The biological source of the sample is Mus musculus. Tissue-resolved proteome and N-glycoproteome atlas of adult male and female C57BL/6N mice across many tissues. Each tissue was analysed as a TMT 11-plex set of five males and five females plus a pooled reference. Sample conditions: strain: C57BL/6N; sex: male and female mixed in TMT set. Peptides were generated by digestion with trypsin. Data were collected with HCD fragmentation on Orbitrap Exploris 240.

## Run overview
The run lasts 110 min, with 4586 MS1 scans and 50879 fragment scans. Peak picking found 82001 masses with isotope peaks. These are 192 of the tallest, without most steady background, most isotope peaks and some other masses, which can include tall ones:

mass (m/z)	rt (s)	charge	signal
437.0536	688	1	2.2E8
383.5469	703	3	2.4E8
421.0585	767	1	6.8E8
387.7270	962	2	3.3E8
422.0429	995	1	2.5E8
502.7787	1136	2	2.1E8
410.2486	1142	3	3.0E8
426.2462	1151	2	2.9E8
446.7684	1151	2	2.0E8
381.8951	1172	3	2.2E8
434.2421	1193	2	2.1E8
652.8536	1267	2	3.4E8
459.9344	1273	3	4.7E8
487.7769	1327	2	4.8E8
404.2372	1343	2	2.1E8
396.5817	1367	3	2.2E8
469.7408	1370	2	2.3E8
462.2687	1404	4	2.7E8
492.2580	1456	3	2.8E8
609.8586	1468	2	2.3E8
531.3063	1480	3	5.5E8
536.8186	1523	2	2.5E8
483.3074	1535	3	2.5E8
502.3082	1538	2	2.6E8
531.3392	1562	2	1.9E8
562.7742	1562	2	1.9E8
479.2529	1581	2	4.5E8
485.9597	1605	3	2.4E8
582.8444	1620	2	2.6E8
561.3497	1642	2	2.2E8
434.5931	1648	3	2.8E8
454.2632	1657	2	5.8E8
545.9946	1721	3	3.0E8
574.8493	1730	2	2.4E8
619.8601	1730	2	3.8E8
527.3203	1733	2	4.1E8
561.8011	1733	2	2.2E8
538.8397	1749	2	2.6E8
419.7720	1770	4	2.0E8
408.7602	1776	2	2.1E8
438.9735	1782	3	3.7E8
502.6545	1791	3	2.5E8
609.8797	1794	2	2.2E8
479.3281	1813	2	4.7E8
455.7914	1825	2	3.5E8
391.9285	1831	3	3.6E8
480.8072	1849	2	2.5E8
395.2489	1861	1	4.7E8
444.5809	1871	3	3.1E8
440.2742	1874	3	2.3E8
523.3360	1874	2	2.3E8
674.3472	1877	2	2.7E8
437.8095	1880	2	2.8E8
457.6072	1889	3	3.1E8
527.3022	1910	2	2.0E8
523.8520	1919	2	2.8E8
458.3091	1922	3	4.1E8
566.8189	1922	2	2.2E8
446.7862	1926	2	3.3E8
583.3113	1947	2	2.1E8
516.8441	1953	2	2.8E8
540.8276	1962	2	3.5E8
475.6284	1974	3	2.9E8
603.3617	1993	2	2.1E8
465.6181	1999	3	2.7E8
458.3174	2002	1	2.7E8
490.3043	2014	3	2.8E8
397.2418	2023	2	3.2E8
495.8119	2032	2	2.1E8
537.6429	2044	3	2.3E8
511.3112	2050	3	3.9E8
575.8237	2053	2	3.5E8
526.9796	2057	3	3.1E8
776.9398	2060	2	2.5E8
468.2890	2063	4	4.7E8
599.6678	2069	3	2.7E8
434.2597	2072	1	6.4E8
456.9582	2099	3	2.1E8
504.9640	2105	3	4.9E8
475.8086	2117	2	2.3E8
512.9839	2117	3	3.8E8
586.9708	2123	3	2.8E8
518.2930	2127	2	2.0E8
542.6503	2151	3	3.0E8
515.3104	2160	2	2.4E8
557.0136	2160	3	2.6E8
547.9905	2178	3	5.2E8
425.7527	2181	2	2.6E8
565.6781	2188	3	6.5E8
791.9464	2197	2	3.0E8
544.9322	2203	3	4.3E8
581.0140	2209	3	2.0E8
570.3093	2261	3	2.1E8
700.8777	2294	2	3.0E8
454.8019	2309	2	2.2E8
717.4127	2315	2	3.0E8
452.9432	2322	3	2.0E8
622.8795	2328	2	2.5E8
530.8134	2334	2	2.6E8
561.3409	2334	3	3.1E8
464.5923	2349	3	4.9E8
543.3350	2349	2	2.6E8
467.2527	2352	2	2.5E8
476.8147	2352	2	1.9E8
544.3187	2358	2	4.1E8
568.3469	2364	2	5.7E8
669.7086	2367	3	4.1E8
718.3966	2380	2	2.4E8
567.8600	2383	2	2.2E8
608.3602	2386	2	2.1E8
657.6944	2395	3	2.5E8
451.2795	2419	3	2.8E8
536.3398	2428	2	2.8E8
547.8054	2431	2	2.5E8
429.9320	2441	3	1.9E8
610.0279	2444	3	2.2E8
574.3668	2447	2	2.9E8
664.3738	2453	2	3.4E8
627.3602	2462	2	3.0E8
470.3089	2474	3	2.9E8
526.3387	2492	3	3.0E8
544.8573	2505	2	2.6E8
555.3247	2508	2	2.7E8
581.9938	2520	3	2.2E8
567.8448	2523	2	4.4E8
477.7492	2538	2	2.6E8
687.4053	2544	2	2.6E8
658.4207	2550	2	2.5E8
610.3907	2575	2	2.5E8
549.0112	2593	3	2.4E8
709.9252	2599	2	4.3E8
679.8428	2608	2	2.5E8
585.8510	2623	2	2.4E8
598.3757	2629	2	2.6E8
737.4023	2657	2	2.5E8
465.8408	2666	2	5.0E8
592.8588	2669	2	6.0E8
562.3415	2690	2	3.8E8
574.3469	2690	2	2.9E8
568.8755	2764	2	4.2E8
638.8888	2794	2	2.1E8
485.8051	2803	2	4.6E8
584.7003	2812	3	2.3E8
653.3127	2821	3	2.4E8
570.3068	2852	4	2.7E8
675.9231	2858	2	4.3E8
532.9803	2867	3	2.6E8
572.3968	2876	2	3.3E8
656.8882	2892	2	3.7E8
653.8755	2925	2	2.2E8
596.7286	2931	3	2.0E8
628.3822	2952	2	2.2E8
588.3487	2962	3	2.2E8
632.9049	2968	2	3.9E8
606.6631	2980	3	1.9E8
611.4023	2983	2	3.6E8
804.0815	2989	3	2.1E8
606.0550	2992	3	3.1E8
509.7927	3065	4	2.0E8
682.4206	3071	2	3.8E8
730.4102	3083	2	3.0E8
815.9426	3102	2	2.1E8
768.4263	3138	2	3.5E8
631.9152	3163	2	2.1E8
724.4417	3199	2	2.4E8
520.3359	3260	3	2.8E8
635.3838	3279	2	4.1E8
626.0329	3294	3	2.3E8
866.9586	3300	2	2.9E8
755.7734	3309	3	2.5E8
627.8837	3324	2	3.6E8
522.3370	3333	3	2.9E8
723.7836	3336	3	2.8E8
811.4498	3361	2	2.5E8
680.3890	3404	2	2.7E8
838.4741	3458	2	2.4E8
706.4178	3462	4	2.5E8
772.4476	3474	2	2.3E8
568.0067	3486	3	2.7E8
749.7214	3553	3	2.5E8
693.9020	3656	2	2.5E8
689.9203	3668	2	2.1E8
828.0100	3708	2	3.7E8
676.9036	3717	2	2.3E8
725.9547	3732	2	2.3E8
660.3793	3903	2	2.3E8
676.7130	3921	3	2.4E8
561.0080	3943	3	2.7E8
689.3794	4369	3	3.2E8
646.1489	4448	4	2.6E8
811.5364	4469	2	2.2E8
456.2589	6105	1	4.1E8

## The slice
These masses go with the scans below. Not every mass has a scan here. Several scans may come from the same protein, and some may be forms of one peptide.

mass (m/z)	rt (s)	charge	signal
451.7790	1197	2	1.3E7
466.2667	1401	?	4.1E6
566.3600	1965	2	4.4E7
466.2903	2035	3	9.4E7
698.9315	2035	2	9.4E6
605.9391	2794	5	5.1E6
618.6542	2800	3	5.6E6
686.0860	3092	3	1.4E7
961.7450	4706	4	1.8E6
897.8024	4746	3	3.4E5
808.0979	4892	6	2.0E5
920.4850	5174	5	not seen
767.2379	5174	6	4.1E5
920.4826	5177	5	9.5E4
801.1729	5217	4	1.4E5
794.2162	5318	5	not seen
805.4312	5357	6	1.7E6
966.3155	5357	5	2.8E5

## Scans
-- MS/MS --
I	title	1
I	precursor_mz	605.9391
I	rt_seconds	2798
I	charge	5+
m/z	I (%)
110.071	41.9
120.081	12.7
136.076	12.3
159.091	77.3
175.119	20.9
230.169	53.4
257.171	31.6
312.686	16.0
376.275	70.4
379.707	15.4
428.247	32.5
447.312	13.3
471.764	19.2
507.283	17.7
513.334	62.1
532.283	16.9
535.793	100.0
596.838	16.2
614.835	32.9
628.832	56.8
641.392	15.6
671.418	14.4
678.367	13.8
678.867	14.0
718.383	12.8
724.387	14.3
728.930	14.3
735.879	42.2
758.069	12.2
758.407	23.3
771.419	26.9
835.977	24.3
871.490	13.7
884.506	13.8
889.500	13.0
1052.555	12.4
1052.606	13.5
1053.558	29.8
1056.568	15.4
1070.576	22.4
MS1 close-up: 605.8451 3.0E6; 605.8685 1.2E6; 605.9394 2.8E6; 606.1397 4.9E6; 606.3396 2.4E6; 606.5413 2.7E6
Leading candidate: (tmt)-RSPVADSAGWVDVDK(tmt)ETLQHK(tmt)
Est. probability: 99%
Source protein: Sulfide:quinone oxidoreductase, mitochondrial (Sqor, Q9R112)
Interpreted peaks: y1 at 376.28; y2 at 513.33; y2^2 at 257.17; y3 at 641.39; y7^2 at 671.42; y8^2 at 728.93; y10^2 at 835.98; b6^2 at 428.25; b7^2 at 471.76; b8^2 at 507.28; b9 at 1070.58; b9^2 at 535.79; b10^2 at 628.83; b11^2 at 678.37; b12^2 at 735.88; b16^3 at 724.39; b17^3 at 758.07; y3-NH3^2 at 312.69; b9-NH3 at 1053.56; immonium H at 110.07; immonium W at 159.09; intact tag at 230.17; b11^2 M+1 at 678.87; b17^3 M+1 at 758.41

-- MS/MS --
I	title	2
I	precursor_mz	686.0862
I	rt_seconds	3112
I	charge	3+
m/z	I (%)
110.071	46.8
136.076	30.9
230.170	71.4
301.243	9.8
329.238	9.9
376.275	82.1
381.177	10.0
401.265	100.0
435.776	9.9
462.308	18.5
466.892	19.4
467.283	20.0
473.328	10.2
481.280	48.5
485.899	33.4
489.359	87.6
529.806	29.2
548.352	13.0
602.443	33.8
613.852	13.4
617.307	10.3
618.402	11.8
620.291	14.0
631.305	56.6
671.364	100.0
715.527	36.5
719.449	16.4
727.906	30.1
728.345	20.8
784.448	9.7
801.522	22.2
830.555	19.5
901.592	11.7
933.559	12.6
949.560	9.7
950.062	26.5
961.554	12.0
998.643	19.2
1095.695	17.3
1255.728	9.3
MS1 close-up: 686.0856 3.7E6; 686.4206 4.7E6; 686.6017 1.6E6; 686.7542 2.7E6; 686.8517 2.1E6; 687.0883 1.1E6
Leading candidate: (tmt)-VK(tmt)DC(cam)PPADLIIK(tmt)
Est. probability: 99%
Source protein: Glutathione S-transferase theta-1 (Gstt1, Q64471)
Interpreted peaks: y1 at 376.28; y2 at 489.36; y3 at 602.44; y4 at 715.53; y5 at 830.56; y6 at 901.59; y7 at 998.64; y8 at 1095.70; y8^2 at 548.35; y9 at 1255.73; b1 at 329.24; b3 at 801.52; b3^2 at 401.27; b4 at 961.55; b4^2 at 481.28; b5^2 at 529.81; b7^2 at 613.85; b8^2 at 671.36; b9^2 at 727.91; b10^2 at 784.45; a1 at 301.24; a4 at 933.56; int. PPAD at 381.18; intact tag at 230.17

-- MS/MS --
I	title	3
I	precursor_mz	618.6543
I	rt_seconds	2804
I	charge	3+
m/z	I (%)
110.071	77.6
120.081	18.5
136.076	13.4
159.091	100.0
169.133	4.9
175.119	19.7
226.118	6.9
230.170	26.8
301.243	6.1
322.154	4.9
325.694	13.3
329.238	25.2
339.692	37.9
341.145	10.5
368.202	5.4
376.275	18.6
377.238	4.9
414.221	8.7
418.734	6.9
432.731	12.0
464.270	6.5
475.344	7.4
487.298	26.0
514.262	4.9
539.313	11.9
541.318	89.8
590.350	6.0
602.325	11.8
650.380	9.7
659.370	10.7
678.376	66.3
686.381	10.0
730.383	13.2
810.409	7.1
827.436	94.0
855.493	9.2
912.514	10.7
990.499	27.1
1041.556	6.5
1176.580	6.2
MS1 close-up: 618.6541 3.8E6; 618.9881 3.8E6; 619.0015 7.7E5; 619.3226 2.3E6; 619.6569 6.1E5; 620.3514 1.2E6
Leading candidate: (tmt)-VPDHWYPQDLQAR
Est. probability: 99%
Source protein: Glutathione S-transferase theta-1 (Gstt1, Q64471)
Interpreted peaks: y1 at 175.12; y4 at 487.30; y5 at 602.33; y6 at 730.38; y7 at 827.44; y7^2 at 414.22; y8 at 990.50; y9 at 1176.58; b1 at 329.24; b3 at 541.32; b4 at 678.38; b4^2 at 339.69; b5^2 at 432.73; b6^2 at 514.26; y7-NH3 at 810.41; a1 at 301.24; a4 at 650.38; int. PQ at 226.12; int. PQD at 341.15; immonium H at 110.07; immonium Y at 136.08; immonium W at 159.09; intact tag at 230.17

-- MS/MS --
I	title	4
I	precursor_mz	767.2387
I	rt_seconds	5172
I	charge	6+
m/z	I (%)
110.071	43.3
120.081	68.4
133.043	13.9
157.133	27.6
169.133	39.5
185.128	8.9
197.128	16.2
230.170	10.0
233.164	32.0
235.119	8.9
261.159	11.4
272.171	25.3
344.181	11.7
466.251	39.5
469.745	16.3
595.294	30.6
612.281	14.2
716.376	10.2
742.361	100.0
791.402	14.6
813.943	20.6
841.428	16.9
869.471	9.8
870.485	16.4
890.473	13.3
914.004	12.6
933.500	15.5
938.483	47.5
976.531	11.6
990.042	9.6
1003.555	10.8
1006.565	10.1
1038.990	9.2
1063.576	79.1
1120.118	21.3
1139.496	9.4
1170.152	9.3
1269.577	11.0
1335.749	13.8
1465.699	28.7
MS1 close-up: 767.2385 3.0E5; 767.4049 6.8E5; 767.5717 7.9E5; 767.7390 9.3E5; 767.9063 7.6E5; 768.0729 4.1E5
Leading candidate: FLQDK(tmt)DFLVGPHISLADLVAITELMHPVGGGC(cam)PVFEGHPR
Est. probability: 90%
Source protein: Glutathione S-transferase theta-1 (Gstt1, Q64471)
Interpreted peaks: y2 at 272.17; y4 at 466.25; y5 at 595.29; y6 at 742.36; y7 at 841.43; y8 at 938.48; y8^2 at 469.75; y12 at 1269.58; y14 at 1465.70; y19^2 at 1038.99; b2 at 261.16; b6 at 976.53; b9 at 1335.75; b12^2 at 813.94; b13^2 at 870.49; b14^2 at 914.00; b17^2 at 1063.58; b18^2 at 1120.12; a2 at 233.16; int. LA-CO at 157.13; int. PV-CO at 169.13; int. LA at 185.13; int. PV at 197.13; int. PH at 235.12; int. ITE at 344.18; int. QDK(tmt)D at 716.38; immonium H at 110.07; immonium F at 120.08; immonium C(cam) at 133.04; intact tag at 230.17

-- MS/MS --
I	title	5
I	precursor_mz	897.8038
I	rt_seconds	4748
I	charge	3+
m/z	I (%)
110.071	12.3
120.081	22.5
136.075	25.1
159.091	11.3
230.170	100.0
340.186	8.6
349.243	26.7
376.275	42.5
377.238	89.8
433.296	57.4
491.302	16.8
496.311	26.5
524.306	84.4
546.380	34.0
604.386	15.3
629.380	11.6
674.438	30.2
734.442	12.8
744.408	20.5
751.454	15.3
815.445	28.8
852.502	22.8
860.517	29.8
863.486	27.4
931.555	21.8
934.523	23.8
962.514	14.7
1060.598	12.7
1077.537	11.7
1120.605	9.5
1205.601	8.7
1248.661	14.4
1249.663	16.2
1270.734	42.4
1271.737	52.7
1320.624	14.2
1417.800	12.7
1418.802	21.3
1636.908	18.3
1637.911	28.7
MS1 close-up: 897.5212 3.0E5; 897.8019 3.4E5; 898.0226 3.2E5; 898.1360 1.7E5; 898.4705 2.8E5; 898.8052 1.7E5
Leading candidate: (tmt)-SQALDAFDGADYTAAITFLDK(tmt)
Est. probability: 99%
Source protein: DnaJ homolog subfamily C member 3 (Dnajc3, Q91YW3)
Interpreted peaks: y1 at 376.28; y2 at 491.30; y3 at 604.39; y4 at 751.45; y5 at 852.50; b4 at 629.38; b5 at 744.41; b6 at 815.45; b7 at 962.51; b8 at 1077.54; b10 at 1205.60; b11 at 1320.62; immonium F at 120.08; immonium Y at 136.08; intact tag at 230.17
Another precursor seems to contribute: (tmt)-FFPLEAWQIGK(tmt) (2+), giving y2 at 433.30; b2 at 524.31; y3 at 546.38; y4 at 674.44; b4 at 734.44; y5 at 860.52; b5 at 863.49; y6 at 931.56; b6 at 934.52; y7 at 1060.60; b7 at 1120.61; b8 at 1248.66; y9 at 1270.73; y10 at 1417.80

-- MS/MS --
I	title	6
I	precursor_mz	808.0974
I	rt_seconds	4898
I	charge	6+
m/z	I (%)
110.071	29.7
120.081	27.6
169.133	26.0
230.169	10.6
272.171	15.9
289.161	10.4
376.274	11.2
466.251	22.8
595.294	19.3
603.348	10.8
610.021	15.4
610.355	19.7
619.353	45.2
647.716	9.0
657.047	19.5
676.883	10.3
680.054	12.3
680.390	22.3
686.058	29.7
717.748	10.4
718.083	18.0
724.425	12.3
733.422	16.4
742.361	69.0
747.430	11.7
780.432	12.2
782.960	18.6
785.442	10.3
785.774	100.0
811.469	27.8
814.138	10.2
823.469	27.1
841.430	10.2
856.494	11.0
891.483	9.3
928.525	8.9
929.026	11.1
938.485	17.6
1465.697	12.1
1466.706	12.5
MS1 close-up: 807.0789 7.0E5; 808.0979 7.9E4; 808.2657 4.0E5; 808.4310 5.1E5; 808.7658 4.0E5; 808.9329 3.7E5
Compared with scan 4, the neutral mass is about 245.15 Da heavier. The peaks in common include scan 4's y2, y4, y5, y6, y7, y8 and y14.
Leading candidate: (tmt)-FLQDK(tmt)DFLVGPHISLADLVAITELM(ox)HPVGGGC(cam)PVFEGHPR
Est. probability: 90%
Source protein: Glutathione S-transferase theta-1 (Gstt1, Q64471)
Interpreted peaks: y2 at 272.17; y4 at 466.25; y5 at 595.29; y6 at 742.36; y7 at 841.43; y8 at 938.49; y14 at 1465.70; b6^2 at 603.35; b7^2 at 676.88; b9^2 at 782.96; b10^2 at 811.47; b12^2 at 928.53; b12^3 at 619.35; b13^3 at 657.05; b14^3 at 686.06; b16^3 at 747.43; b17^3 at 785.77; b18^3 at 823.47; b19^3 at 856.49; b8-H2O^2 at 724.43; immonium H at 110.07; immonium F at 120.08; intact tag at 230.17; b12^2 M+1 at 929.03; y14 M+1 at 1466.71

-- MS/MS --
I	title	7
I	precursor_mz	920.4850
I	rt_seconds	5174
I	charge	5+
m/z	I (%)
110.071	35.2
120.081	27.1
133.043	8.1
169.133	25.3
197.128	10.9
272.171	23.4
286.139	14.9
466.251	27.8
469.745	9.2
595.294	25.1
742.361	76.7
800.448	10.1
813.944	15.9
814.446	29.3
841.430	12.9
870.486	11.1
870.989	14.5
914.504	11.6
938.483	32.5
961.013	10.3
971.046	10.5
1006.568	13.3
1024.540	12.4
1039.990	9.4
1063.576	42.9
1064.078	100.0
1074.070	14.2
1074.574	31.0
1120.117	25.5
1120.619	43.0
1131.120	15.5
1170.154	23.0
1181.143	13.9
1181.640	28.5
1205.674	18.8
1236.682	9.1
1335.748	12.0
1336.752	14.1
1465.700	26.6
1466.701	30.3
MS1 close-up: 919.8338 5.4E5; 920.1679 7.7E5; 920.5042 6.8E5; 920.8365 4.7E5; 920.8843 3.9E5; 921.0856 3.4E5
The same neutral mass as scan 4, in a different charge state and at about the same time. Recurring here: that scan's y2, y4, y5, y6, y7, y8, y8^2 and y14.
Leading candidate: FLQDK(tmt)DFLVGPHISLADLVAITELMHPVGGGC(cam)PVFEGHPR
Est. probability: 90%
Source protein: Glutathione S-transferase theta-1 (Gstt1, Q64471)
Interpreted peaks: y2 at 272.17; y4 at 466.25; y5 at 595.29; y6 at 742.36; y7 at 841.43; y8 at 938.48; y8^2 at 469.75; y14 at 1465.70; b8 at 1236.68; b9 at 1335.75; b12^2 at 813.94; b13^2 at 870.49; b17^2 at 1063.58; b18^2 at 1120.12; int. PV-CO at 169.13; int. PV at 197.13; immonium H at 110.07; immonium F at 120.08; immonium C(cam) at 133.04; b12^2 M+1 at 814.45; b13^2 M+1 at 870.99; b17^2 M+1 at 1064.08; b18^2 M+1 at 1120.62; b9 M+1 at 1336.75; y14 M+1 at 1466.70

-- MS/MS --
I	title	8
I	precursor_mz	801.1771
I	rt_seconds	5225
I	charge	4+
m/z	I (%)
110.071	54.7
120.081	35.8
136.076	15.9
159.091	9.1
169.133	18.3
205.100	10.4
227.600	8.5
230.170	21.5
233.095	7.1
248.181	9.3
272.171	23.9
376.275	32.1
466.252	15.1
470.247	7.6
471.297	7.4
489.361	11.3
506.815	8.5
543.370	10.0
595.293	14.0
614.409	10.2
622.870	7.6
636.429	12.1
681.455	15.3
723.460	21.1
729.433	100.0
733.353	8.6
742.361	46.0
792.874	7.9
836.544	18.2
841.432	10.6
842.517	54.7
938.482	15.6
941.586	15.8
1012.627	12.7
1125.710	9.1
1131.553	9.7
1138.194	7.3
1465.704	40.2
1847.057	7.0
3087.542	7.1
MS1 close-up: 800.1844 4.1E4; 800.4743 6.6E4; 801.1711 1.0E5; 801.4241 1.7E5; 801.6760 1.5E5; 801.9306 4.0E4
Against scan 4, this peptide measures about 1396.71 Da lighter. Recurring here: that scan's y2, y4, y5, y6, y7, y8 and y14.
Leading candidate: (tmt)-ISLADLVAITELMHPVGGGC(cam)PVFEGHPR
Est. probability: 99%
Source protein: Glutathione S-transferase theta-1 (Gstt1, Q64471)
Interpreted peaks: y2 at 272.17; y4 at 466.25; y5 at 595.29; y6 at 742.36; y7 at 841.43; y8 at 938.48; y14 at 1465.70; y14^2 at 733.35; b3 at 543.37; b4 at 614.41; b5 at 729.43; b6 at 842.52; b7 at 941.59; b8 at 1012.63; b9 at 1125.71; y15-H2O^2 at 792.87; immonium H at 110.07; immonium F at 120.08; intact tag at 230.17

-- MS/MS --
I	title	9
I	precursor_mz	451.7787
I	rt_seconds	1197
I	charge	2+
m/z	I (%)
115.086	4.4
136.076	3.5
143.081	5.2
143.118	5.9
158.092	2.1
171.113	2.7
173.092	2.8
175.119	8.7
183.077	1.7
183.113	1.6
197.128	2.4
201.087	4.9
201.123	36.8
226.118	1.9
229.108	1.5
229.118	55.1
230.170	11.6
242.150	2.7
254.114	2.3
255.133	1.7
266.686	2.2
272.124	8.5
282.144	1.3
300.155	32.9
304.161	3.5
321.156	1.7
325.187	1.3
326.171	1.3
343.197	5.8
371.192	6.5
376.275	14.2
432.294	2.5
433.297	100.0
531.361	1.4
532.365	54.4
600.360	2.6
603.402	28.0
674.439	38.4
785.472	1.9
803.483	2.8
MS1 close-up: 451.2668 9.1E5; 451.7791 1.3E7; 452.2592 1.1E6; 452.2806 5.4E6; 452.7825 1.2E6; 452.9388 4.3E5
Leading candidate: VEAAVGK(tmt)
Est. probability: 99%
Source protein: Glutathione S-transferase theta-1 (Gstt1, Q64471)
Interpreted peaks: y1 at 376.28; y2 at 433.30; y3 at 532.37; y4 at 603.40; y5 at 674.44; y6 at 803.48; b2 at 229.12; b3 at 300.16; b4 at 371.19; y6-H2O at 785.47; b3-H2O at 282.14; a2 at 201.12; a4 at 343.20; int. AA-CO at 115.09; int. AA at 143.08; int. AV-CO at 143.12; int. AV at 171.11; int. EA-CO at 173.09; int. EA-H2O at 183.08; int. EA at 201.09; int. AAV at 242.15; int. EAA-H2O at 254.11; int. EAA at 272.12; intact tag at 230.17

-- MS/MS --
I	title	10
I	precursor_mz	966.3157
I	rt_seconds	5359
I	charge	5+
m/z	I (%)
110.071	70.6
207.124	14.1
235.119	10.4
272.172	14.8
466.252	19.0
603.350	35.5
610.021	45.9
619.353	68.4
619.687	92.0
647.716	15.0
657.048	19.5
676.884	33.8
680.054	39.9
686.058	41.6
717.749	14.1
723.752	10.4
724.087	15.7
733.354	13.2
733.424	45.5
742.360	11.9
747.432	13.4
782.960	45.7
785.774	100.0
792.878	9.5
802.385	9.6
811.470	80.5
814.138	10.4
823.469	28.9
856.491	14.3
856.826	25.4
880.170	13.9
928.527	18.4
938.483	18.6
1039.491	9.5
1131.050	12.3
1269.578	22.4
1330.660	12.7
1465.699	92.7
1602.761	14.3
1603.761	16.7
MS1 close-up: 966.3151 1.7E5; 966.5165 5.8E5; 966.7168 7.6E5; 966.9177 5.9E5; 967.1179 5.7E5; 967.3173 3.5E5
Relative to scan 7, the neutral mass is about 229.15 Da heavier. Recurring here: that scan's y2, y4, y6, y8 and y14. Moved by the same mass, divided by the ion's charge: scan 7's b12^2 to 928.53.
Leading candidate: (tmt)-FLQDK(tmt)DFLVGPHISLADLVAITELMHPVGGGC(cam)PVFEGHPR
Est. probability: 99%
Source protein: Glutathione S-transferase theta-1 (Gstt1, Q64471)
Interpreted peaks: y2 at 272.17; y4 at 466.25; y6 at 742.36; y8 at 938.48; y12 at 1269.58; y14 at 1465.70; y14^2 at 733.35; y15 at 1602.76; y21^2 at 1131.05; b6^2 at 603.35; b7^2 at 676.88; b8^2 at 733.42; b9^2 at 782.96; b10^2 at 811.47; b12^2 at 928.53; b12^3 at 619.35; b13^3 at 657.05; b14^3 at 686.06; b15^3 at 723.75; b16^3 at 747.43; b17^3 at 785.77; b18^3 at 823.47; b19^3 at 856.49; b20^3 at 880.17; y15-H2O^2 at 792.88; int. PH-CO at 207.12; int. PH at 235.12; immonium H at 110.07; b12^3 M+1 at 619.69; b15^3 M+1 at 724.09; b19^3 M+1 at 856.83; y15 M+1 at 1603.76

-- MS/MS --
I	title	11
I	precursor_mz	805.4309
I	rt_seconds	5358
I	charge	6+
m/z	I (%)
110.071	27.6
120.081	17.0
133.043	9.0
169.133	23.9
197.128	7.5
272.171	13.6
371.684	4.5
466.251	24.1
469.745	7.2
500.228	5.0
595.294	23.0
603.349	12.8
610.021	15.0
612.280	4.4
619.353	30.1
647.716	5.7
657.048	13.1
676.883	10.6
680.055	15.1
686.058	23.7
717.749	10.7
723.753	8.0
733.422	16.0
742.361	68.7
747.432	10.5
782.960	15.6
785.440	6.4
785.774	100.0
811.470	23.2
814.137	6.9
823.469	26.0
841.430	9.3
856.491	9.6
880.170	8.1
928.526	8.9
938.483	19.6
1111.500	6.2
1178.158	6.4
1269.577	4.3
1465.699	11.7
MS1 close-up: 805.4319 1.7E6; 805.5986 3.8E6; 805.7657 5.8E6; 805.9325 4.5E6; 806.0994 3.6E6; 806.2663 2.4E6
Same neutral mass as scan 10, in a different charge state and at about the same time. Shared peaks include scan 10's b19^3, b20^3, y2, y4, y6, y8, y12 and y14.
Leading candidate: (tmt)-FLQDK(tmt)DFLVGPHISLADLVAITELMHPVGGGC(cam)PVFEGHPR
Est. probability: 99%
Source protein: Glutathione S-transferase theta-1 (Gstt1, Q64471)
Interpreted peaks: y2 at 272.17; y4 at 466.25; y5 at 595.29; y6 at 742.36; y6^2 at 371.68; y7 at 841.43; y8 at 938.48; y8^2 at 469.75; y12 at 1269.58; y14 at 1465.70; b6^2 at 603.35; b7^2 at 676.88; b9^2 at 782.96; b10^2 at 811.47; b12^2 at 928.53; b12^3 at 619.35; b13^3 at 657.05; b14^3 at 686.06; b15^3 at 723.75; b16^3 at 747.43; b17^2 at 1178.16; b17^3 at 785.77; b18^3 at 823.47; b19^3 at 856.49; b20^3 at 880.17; int. PV-CO at 169.13; int. PV at 197.13; immonium H at 110.07; immonium F at 120.08; immonium C(cam) at 133.04

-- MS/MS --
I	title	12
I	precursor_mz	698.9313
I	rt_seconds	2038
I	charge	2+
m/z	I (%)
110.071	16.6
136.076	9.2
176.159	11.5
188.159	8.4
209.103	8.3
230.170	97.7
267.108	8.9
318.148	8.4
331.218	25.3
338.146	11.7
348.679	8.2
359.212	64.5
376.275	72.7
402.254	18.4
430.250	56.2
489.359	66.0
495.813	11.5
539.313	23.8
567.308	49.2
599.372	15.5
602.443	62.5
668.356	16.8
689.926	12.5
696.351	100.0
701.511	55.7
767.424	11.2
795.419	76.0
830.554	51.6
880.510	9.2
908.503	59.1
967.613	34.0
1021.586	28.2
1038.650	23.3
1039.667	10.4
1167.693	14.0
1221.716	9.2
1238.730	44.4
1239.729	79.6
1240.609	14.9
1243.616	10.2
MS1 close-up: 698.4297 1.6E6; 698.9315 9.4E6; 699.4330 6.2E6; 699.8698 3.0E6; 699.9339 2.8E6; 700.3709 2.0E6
Leading candidate: (tmt)-EAHEVILK(tmt)
Est. probability: 99%
Source protein: Glutathione S-transferase theta-1 (Gstt1, Q64471)
Interpreted peaks: y1 at 376.28; y2 at 489.36; y3 at 602.44; y4 at 701.51; y5 at 830.55; y6 at 967.61; y7 at 1038.65; b1 at 359.21; b2 at 430.25; b3 at 567.31; b4 at 696.35; b4^2 at 348.68; b5 at 795.42; b6 at 908.50; b7 at 1021.59; a1 at 331.22; a2 at 402.25; a3 at 539.31; a4 at 668.36; a5 at 767.42; a6 at 880.51; precursor-H2O^2 at 689.93; int. AH at 209.10; int. HE at 267.11; int. AHE at 338.15; immonium H at 110.07; intact tag at 230.17

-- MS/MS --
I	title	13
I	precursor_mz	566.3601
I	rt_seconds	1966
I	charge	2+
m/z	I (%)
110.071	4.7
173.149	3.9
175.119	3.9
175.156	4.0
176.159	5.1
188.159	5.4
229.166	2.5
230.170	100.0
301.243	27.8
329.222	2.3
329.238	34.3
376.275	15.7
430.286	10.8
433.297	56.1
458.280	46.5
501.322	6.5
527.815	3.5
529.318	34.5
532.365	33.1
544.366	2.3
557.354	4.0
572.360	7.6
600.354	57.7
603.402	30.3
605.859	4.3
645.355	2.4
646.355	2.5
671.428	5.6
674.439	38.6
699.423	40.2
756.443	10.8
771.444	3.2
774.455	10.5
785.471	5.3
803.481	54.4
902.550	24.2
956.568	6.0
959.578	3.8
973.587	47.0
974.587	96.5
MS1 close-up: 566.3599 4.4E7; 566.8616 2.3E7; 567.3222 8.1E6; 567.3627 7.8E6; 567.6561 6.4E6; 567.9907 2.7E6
Against scan 9, this peptide measures about 229.16 Da heavier. Shared peaks include that scan's y1, y2, y3, y4, y5 and y6. Shifted by that mass: scan 9's b2 to 458.28, b3 to 529.32, b4 to 600.35.
Leading candidate: (tmt)-VEAAVGK(tmt)
Est. probability: 99%
Source protein: Glutathione S-transferase theta-1 (Gstt1, Q64471)
Interpreted peaks: y1 at 376.28; y2 at 433.30; y3 at 532.37; y4 at 603.40; y5 at 674.44; y6 at 803.48; b1 at 329.24; b2 at 458.28; b3 at 529.32; b4 at 600.35; b5 at 699.42; b6 at 756.44; y6-H2O at 785.47; a1 at 301.24; a2 at 430.29; a3 at 501.32; a4 at 572.36; a5 at 671.43; precursor-H2O^2 at 557.35; intact tag at 230.17

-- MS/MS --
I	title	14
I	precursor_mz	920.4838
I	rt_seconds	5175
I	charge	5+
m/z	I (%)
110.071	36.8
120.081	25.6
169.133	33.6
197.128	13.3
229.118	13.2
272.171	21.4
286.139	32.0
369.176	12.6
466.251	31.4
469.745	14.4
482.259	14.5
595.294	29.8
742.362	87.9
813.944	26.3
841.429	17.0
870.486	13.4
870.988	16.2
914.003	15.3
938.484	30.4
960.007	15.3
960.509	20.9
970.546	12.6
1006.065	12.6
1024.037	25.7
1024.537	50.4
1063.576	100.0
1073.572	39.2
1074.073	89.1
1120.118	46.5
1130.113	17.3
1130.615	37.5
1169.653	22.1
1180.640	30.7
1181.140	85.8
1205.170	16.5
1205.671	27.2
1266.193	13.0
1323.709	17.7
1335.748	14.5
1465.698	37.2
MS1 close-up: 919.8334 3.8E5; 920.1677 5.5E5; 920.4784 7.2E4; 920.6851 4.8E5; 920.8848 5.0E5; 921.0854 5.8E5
Same neutral mass as scan 4, in a different charge state and at about the same time. The peaks in common include scan 4's y2, y4, y5, y6, y7, y8, y8^2 and y14.
Leading candidate: FLQDK(tmt)DFLVGPHISLADLVAITELMHPVGGGC(cam)PVFEGHPR
Est. probability: 90%
Source protein: Glutathione S-transferase theta-1 (Gstt1, Q64471)
Interpreted peaks: y2 at 272.17; y4 at 466.25; y5 at 595.29; y6 at 742.36; y7 at 841.43; y8 at 938.48; y8^2 at 469.75; y14 at 1465.70; b9 at 1335.75; b12^2 at 813.94; b13^2 at 870.49; b14^2 at 914.00; b15^2 at 970.55; b16^2 at 1006.07; b17^2 at 1063.58; b18^2 at 1120.12; b19^2 at 1169.65; b20^2 at 1205.17; int. PV-CO at 169.13; int. PV at 197.13; int. DL at 229.12; immonium H at 110.07; immonium F at 120.08; b13^2 M+1 at 870.99; b20^2 M+1 at 1205.67

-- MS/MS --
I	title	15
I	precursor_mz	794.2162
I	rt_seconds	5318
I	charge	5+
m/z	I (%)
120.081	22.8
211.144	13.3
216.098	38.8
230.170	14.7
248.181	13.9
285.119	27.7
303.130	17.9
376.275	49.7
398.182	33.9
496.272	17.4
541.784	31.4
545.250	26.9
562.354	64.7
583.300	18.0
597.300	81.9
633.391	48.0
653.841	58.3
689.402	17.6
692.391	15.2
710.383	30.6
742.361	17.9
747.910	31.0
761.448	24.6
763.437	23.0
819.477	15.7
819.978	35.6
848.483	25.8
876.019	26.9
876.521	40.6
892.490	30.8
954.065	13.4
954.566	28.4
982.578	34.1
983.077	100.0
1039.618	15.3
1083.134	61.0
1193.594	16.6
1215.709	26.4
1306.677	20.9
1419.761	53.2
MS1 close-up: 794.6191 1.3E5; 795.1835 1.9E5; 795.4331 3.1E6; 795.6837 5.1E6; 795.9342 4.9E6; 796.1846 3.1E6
Leading candidate: (tmt)-DFLVGPHISLADLVAITELMHPVGGGC(cam)PVFEGHPR
Est. probability: 60%
Source protein: Glutathione S-transferase theta-1 (Gstt1, Q64471), if the peptide is right
Interpreted peaks: y6 at 742.36; b5 at 761.45; b12^2 at 747.91; immonium F at 120.08; intact tag at 230.17

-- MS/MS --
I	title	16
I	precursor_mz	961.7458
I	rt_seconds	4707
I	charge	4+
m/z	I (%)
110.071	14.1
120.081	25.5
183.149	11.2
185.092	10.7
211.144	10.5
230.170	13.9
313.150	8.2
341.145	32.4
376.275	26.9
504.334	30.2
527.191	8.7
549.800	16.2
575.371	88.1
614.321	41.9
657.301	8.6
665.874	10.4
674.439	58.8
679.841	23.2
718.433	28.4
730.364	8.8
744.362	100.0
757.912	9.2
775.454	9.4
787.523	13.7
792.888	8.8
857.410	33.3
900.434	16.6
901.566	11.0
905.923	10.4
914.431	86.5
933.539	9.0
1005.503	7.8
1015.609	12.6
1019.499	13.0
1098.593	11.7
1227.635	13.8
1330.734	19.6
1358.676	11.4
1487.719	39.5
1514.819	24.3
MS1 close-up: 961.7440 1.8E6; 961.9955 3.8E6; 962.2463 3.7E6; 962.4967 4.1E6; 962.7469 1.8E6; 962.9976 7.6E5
Leading candidate: no reliable match

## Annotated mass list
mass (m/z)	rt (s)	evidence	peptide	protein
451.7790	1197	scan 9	VEAAVGK(tmt)	Gstt1
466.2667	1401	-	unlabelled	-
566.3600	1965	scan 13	(tmt)-VEAAVGK(tmt)	Gstt1
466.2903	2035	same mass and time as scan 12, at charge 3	(tmt)-EAHEVILK(tmt)	Gstt1
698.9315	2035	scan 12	(tmt)-EAHEVILK(tmt)	Gstt1
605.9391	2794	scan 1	(tmt)-RSPVADSAGWVDVDK(tmt)ETLQHK(tmt)	Sqor
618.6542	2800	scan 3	(tmt)-VPDHWYPQDLQAR	Gstt1
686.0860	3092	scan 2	(tmt)-VK(tmt)DC(cam)PPADLIIK(tmt)	Gstt1
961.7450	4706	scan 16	unlabelled	-
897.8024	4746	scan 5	(tmt)-SQALDAFDGADYTAAITFLDK(tmt)	Dnajc3
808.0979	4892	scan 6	(tmt)-FLQDK(tmt)DFLVGPHISLADLVAITELM(ox)HPVGGGC(cam)PVFEGHPR	Gstt1
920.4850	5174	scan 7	FLQDK(tmt)DFLVGPHISLADLVAITELMHPVGGGC(cam)PVFEGHPR	Gstt1
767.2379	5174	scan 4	FLQDK(tmt)DFLVGPHISLADLVAITELMHPVGGGC(cam)PVFEGHPR	Gstt1
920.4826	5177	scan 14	FLQDK(tmt)DFLVGPHISLADLVAITELMHPVGGGC(cam)PVFEGHPR	Gstt1
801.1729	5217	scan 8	(tmt)-ISLADLVAITELMHPVGGGC(cam)PVFEGHPR	Gstt1
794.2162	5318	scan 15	(tmt)-DFLVGPHISLADLVAITELMHPVGGGC(cam)PVFEGHPR (uncertain)	Gstt1, if the peptide is right
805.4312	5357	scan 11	(tmt)-FLQDK(tmt)DFLVGPHISLADLVAITELMHPVGGGC(cam)PVFEGHPR	Gstt1
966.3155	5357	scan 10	(tmt)-FLQDK(tmt)DFLVGPHISLADLVAITELMHPVGGGC(cam)PVFEGHPR	Gstt1

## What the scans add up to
- Scans 2, 3, 4, 6, 7, 8, 9, 10, 11, 12, 13 and 14: 6 peptides of Glutathione S-transferase theta-1 (Gstt1, Q64471). These scans cover residues 80-92, 151-190, 198-204 and 209-228 of its 240 residues. Scan 15 may belong here too.